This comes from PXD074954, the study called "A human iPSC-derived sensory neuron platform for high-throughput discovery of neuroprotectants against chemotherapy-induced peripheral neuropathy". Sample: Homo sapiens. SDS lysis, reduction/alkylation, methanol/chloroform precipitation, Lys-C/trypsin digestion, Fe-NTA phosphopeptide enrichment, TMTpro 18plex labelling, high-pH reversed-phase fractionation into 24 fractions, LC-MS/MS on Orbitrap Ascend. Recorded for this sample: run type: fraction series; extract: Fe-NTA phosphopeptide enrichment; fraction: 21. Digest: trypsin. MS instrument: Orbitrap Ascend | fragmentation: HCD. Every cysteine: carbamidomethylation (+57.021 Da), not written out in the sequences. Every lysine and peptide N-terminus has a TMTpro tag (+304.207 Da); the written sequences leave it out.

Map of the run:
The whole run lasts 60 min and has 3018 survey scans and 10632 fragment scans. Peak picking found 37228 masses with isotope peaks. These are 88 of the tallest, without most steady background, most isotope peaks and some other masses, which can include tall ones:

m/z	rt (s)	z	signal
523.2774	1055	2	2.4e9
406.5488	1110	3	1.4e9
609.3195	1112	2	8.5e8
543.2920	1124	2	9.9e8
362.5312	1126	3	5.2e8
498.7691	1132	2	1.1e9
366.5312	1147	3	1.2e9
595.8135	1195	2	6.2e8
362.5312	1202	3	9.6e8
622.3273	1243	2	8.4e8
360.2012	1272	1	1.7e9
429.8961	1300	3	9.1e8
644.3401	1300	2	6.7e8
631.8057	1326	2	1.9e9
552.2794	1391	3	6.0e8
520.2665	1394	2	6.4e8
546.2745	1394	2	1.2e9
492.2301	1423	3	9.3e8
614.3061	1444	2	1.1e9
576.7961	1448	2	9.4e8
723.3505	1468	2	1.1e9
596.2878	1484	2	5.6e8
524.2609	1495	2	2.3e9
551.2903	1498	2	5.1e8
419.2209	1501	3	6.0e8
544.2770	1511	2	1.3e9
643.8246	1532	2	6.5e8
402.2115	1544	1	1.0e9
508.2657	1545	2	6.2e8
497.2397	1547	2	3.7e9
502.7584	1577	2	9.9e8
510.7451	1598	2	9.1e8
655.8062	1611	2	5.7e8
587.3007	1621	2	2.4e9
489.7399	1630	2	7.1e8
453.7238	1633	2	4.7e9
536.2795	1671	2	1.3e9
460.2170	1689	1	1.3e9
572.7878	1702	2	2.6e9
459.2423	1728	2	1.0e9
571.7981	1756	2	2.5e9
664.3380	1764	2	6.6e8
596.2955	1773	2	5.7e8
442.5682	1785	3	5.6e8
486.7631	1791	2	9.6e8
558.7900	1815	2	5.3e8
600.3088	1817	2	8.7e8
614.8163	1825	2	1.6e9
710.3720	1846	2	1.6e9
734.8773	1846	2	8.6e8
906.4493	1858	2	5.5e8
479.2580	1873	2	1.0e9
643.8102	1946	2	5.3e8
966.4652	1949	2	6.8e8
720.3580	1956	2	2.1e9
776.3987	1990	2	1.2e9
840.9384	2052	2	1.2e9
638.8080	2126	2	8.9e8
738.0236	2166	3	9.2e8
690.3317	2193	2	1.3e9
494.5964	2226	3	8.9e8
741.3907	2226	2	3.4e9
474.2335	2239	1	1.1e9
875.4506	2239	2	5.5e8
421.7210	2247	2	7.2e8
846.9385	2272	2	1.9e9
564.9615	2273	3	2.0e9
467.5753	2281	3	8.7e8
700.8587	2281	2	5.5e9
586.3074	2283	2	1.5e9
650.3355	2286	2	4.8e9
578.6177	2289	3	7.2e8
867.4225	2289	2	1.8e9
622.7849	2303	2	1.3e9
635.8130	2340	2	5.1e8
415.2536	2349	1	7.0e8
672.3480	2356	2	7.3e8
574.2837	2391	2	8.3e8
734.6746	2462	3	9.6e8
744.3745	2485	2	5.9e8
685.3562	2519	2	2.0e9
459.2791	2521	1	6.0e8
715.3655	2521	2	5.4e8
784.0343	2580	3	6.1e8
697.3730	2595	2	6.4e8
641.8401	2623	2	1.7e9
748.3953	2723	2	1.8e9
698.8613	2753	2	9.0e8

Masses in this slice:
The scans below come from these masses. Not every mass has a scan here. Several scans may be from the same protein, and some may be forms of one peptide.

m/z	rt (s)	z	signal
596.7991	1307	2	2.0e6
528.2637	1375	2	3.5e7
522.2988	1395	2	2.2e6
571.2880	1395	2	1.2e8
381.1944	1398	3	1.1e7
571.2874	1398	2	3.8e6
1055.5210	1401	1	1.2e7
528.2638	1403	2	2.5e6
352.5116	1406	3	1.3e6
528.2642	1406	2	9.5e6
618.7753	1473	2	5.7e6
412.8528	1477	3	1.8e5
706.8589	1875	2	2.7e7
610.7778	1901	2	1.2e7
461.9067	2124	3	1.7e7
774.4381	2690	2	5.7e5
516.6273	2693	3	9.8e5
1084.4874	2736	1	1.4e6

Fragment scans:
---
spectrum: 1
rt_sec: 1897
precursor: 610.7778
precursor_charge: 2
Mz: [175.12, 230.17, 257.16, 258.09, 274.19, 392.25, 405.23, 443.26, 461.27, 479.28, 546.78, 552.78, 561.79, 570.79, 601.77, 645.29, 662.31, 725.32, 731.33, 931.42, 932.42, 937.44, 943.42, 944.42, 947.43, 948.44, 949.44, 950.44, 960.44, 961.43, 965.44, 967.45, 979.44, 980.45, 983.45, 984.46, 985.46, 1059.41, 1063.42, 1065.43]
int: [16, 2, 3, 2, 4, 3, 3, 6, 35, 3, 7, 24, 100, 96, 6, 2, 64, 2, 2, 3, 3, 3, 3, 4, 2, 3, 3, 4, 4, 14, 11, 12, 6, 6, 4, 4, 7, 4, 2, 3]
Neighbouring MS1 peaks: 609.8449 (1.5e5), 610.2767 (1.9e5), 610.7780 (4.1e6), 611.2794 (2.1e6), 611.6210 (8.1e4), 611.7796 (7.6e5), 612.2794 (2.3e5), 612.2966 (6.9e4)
Candidate: SS(+79.97)PCMVR - near certain
Peak assignments:
y1: 175.12
y2-NH3: 257.16
int(PC): 258.09
y2: 274.19
b1: 392.25
y3: 405.23
b2-H3PO4: 461.27
precursor-H3PO4^2: 561.79
precursor-H2O^2: 601.77
y5-NH3: 645.29
y5: 662.31
y6-H3PO4: 731.33

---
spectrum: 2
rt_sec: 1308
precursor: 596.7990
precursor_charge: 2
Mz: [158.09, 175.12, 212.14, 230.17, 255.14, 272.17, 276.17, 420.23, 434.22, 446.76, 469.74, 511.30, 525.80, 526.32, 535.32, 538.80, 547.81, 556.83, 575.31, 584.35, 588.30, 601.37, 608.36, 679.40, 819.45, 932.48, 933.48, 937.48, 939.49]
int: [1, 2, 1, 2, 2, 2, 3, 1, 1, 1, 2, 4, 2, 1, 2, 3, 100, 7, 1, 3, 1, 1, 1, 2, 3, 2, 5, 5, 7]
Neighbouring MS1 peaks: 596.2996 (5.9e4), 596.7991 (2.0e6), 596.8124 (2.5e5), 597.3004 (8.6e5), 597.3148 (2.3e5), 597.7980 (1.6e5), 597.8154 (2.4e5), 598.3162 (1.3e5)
Candidate: TTTAAS(+79.97)TR - near certain
Peak assignments:
y1-NH3: 158.09
y1: 175.12
y2: 276.17
precursor-H3PO4^2: 547.81
y6-H3PO4: 588.30
b3: 608.36
b4: 679.40
b6-H3PO4: 819.45

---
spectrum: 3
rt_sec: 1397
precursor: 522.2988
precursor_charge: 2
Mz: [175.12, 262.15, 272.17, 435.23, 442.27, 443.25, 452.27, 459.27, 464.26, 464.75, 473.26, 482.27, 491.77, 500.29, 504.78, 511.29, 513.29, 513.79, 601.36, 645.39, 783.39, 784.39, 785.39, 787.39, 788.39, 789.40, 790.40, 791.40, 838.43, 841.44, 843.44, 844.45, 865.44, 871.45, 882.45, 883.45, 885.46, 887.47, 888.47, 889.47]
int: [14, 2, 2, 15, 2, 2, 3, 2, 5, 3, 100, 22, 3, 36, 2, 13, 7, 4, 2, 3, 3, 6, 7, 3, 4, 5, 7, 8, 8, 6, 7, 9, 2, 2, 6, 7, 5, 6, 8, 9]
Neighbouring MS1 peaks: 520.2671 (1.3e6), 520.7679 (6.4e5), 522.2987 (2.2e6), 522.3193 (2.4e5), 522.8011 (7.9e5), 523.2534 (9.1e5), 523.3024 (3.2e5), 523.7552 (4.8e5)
Candidate: GTS(-18.01)LHSR - long shot; else GT(-18.01)SLHSR - long shot
Peak assignments, assuming the first:
y1: 175.12
y2: 262.15
precursor-H2O^2: 513.29
precursor-NH3^2: 513.79
b4: 645.39

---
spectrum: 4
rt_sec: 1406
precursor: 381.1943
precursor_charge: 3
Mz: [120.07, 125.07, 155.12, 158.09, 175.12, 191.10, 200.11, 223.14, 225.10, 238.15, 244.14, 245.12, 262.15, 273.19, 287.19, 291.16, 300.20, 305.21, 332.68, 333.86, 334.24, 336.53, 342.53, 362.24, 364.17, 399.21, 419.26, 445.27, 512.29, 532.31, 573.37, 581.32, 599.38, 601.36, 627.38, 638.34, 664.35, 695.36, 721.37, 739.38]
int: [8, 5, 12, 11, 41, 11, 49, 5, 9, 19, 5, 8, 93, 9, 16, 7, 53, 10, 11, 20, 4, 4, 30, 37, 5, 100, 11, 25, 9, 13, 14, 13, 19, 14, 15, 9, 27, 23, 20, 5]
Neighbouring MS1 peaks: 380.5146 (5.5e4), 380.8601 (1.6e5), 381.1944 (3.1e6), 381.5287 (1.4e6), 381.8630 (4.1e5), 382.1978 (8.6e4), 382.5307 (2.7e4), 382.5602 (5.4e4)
Candidate: GTS(+79.97)LHSR - very likely
Peak assignments:
y1-NH3: 158.09
y1: 175.12
y3-H2O^2: 191.10
y3^2: 200.11
int(HS): 225.10
y2-H2O: 244.14
y2-NH3: 245.12
y2: 262.15
y5-H3PO4^2: 291.16
intact tag: 305.21
a1: 334.24
b1: 362.24
y3: 399.21
b2-H2O: 445.27
y4: 512.29
b3-H3PO4: 532.31
y5-H3PO4: 581.32

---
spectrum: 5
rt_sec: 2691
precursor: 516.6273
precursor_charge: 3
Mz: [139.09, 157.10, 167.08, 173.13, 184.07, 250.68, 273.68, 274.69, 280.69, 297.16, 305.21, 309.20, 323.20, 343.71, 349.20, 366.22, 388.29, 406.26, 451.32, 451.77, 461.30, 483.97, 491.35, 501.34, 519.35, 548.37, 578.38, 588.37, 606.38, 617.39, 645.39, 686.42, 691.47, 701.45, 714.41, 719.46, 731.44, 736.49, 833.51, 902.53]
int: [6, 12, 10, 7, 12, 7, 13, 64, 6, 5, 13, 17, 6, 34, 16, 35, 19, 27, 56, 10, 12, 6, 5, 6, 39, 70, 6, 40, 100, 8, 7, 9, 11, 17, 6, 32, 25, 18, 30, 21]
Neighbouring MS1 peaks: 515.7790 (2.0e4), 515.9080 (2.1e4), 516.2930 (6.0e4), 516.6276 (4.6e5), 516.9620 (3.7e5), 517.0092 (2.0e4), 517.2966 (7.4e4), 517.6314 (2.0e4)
Candidate: TISINS(+79.97)PK - near certain
Peak assignments:
y2^2: 274.69
intact tag: 305.21
y3-H3PO4^2: 309.20
y4-H3PO4^2: 366.22
b1: 406.26
y1: 451.32
precursor-H3PO4^3: 483.97
a2: 491.35
b2-H2O: 501.34
b2: 519.35
y2: 548.37
a3: 578.38
b3-H2O: 588.37
b3: 606.38
y3-H3PO4: 617.39
a4: 691.47
b4-H2O: 701.45
b4: 719.46
y4-H3PO4: 731.44
b5: 833.51
b6-H3PO4: 902.53

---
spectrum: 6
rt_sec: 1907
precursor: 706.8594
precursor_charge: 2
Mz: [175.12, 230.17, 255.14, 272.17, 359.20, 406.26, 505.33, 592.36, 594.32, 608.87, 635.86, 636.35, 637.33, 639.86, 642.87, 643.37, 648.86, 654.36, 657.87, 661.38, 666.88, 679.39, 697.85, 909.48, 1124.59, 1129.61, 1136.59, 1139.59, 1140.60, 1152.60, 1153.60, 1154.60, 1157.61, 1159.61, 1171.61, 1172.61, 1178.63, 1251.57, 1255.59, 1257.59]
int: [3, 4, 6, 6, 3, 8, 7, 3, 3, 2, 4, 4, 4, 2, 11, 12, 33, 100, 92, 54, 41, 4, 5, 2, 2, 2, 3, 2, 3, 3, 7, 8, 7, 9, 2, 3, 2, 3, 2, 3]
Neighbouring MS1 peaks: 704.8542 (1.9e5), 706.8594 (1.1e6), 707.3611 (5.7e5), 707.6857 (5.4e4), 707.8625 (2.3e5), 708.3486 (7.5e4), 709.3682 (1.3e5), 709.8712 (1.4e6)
Candidate: TVSS(+79.97)PPTSPR - near certain
Peak assignments:
y1: 175.12
y2-NH3: 255.14
y2: 272.17
y3: 359.20
b1: 406.26
b2: 505.33
b3: 592.36
y6-H2O: 636.35
y6-NH3: 637.33
y6: 654.36
precursor-H3PO4^2: 657.87
b4-H3PO4: 661.38
precursor-H2O^2: 697.85
y9-H3PO4: 909.48

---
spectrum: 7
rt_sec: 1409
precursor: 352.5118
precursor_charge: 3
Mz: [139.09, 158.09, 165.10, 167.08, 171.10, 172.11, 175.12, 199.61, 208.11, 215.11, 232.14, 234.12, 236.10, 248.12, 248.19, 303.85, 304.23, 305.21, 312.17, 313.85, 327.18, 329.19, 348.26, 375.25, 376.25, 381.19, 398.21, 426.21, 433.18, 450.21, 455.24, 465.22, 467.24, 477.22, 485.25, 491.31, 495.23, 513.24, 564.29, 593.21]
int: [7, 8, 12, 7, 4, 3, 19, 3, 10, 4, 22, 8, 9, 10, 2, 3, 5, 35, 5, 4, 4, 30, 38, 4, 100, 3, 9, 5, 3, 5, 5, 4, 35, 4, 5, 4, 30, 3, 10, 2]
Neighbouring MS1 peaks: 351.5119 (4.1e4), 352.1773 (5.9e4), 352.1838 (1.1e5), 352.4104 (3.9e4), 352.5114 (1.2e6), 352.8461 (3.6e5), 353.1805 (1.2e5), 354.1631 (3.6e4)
Candidate: APSS(+79.97)PGR - very likely
Peak assignments:
y1-NH3: 158.09
y3^2: 165.10
y1: 175.12
y4-H3PO4^2: 199.61
y2-NH3: 215.11
y2: 232.14
intact tag: 305.21
y3-NH3: 312.17
y3: 329.19
a1: 348.26
b1: 376.25
y4-H3PO4: 398.21
y5-H3PO4: 485.25

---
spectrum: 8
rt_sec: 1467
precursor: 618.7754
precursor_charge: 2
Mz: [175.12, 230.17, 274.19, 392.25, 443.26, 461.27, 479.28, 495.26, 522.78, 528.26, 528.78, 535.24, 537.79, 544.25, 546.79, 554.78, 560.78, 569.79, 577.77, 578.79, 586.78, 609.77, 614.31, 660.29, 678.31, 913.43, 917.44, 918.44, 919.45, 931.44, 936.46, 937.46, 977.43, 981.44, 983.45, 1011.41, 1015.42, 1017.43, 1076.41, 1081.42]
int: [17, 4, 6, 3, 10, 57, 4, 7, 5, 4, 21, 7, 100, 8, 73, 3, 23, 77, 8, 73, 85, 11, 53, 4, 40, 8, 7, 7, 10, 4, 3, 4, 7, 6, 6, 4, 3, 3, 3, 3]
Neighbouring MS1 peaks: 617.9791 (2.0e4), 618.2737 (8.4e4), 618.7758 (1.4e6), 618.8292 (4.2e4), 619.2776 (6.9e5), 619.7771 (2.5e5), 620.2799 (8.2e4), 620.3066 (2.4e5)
Relative to scan 1, the neutral mass is about 16.00 Da heavier. Shared peaks include scan 1's b1, y1 and y2. Shifted by that mass: that scan's y5 to 678.31.
Candidate: SS(+79.97)PCM(+15.99)VR - near certain
Peak assignments:
y1: 175.12
y2: 274.19
b1: 392.25
b2-H3PO4: 461.27
precursor-H3PO4^2: 569.79
precursor-CH4SO^2: 586.78
precursor-H2O^2: 609.77
y5-CH4SO: 614.31
y5: 678.31

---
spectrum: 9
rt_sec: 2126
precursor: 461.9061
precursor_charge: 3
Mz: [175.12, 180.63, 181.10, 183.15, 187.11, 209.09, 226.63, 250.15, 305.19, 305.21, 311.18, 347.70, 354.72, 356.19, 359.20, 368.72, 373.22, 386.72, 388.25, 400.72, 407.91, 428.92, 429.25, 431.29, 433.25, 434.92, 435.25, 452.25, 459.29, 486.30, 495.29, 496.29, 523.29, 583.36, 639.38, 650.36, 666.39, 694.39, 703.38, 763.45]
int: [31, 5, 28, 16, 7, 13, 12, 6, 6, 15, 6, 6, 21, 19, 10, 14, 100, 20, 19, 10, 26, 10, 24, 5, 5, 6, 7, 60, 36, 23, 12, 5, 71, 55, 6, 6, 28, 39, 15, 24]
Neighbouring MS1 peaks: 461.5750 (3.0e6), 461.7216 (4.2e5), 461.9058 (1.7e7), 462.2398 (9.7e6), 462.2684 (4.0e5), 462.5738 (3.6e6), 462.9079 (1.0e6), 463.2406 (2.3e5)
Candidate: M(+15.99)APT(+79.97)PIPTR - near certain
Peak assignments:
y1: 175.12
y3^2: 187.11
intact tag: 305.21
y3-NH3: 356.19
y3: 373.22
precursor-H3PO4^3: 429.25
b1: 452.25
b2-CH4SO: 459.29
y4: 486.30
a2: 495.29
b2: 523.29
y5: 583.36
y6-H3PO4: 666.39
b4-H3PO4: 703.38
y7-H3PO4: 763.45

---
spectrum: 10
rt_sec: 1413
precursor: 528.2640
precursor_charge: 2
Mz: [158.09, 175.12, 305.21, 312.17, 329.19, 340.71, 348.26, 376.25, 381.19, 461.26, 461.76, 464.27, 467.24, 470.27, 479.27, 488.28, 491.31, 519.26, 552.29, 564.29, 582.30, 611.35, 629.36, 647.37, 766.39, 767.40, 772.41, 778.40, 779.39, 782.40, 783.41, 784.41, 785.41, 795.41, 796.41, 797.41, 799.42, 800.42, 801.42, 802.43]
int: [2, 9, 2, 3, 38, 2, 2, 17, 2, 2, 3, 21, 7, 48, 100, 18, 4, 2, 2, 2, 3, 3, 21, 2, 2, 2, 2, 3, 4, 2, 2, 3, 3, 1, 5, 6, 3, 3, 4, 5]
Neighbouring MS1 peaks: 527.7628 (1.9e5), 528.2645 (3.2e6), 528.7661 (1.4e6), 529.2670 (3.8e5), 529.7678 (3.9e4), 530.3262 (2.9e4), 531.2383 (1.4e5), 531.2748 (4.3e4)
Same neutral mass as scan 7, at another charge and at about the same time. The peaks in common include scan 7's b1, y1 and y3.
Candidate: APSS(+79.97)PGR - likely; else APS(+79.97)SPGR - long shot
Peak assignments, assuming the first:
y1-NH3: 158.09
y1: 175.12
intact tag: 305.21
y3-NH3: 312.17
y3: 329.19
a1: 348.26
b1: 376.25
precursor-H3PO4^2: 479.27
precursor-H2O^2: 519.26
y6-H3PO4: 582.30
b4-H3PO4: 629.36

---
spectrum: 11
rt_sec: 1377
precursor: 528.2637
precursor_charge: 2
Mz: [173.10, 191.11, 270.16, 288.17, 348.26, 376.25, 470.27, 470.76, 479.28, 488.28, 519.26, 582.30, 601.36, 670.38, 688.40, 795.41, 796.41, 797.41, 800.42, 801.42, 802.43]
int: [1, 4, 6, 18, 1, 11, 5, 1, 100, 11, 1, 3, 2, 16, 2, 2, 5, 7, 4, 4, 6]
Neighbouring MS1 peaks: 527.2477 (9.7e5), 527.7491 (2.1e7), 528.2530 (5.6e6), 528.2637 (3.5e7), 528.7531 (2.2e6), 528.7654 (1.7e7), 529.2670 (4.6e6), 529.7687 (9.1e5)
Candidate: APSS(+79.97)PGR - toss-up; else APS(+79.97)SPGR - long shot
Peak assignments, assuming the first:
a1: 348.26
b1: 376.25
precursor-H3PO4^2: 479.28
precursor-H2O^2: 519.26
y6-H3PO4: 582.30

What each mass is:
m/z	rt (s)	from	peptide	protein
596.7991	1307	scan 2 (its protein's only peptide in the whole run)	TTTAAS(+79.97)TR	IQCE (rests on one peptide)
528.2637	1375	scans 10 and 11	APSS(+79.97)PGR (site uncertain)	HEPACAM
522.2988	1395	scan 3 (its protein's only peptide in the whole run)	GTS(-18.01)LHSR (only a guess)	TMCC1, if the peptide is right (rests on one peptide)
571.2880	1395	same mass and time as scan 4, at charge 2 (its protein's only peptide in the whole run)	GTS(+79.97)LHSR	TMCC1 (rests on one peptide)
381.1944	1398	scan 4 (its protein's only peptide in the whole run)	GTS(+79.97)LHSR	TMCC1 (rests on one peptide)
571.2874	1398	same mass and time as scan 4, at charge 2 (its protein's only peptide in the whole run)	GTS(+79.97)LHSR	TMCC1 (rests on one peptide)
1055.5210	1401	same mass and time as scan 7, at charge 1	APSS(+79.97)PGR	HEPACAM
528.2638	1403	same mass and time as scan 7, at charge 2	APSS(+79.97)PGR	HEPACAM
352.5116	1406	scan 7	APSS(+79.97)PGR	HEPACAM
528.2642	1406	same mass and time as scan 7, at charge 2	APSS(+79.97)PGR	HEPACAM
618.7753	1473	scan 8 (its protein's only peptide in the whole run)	SS(+79.97)PCM(+15.99)VR	CBLB (rests on one peptide)
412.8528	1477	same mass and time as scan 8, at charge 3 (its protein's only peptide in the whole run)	SS(+79.97)PCM(+15.99)VR	CBLB (rests on one peptide)
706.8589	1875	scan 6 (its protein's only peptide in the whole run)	TVSS(+79.97)PPTSPR	SRP72 (rests on one peptide)
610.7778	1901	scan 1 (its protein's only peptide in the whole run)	SS(+79.97)PCMVR	CBLB (rests on one peptide)
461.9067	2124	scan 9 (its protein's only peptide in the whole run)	M(+15.99)APT(+79.97)PIPTR	DBN1 (rests on one peptide)
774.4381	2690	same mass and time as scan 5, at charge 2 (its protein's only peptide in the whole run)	TISINS(+79.97)PK	PHRF1 (rests on one peptide)
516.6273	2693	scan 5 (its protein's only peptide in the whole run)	TISINS(+79.97)PK	PHRF1 (rests on one peptide)
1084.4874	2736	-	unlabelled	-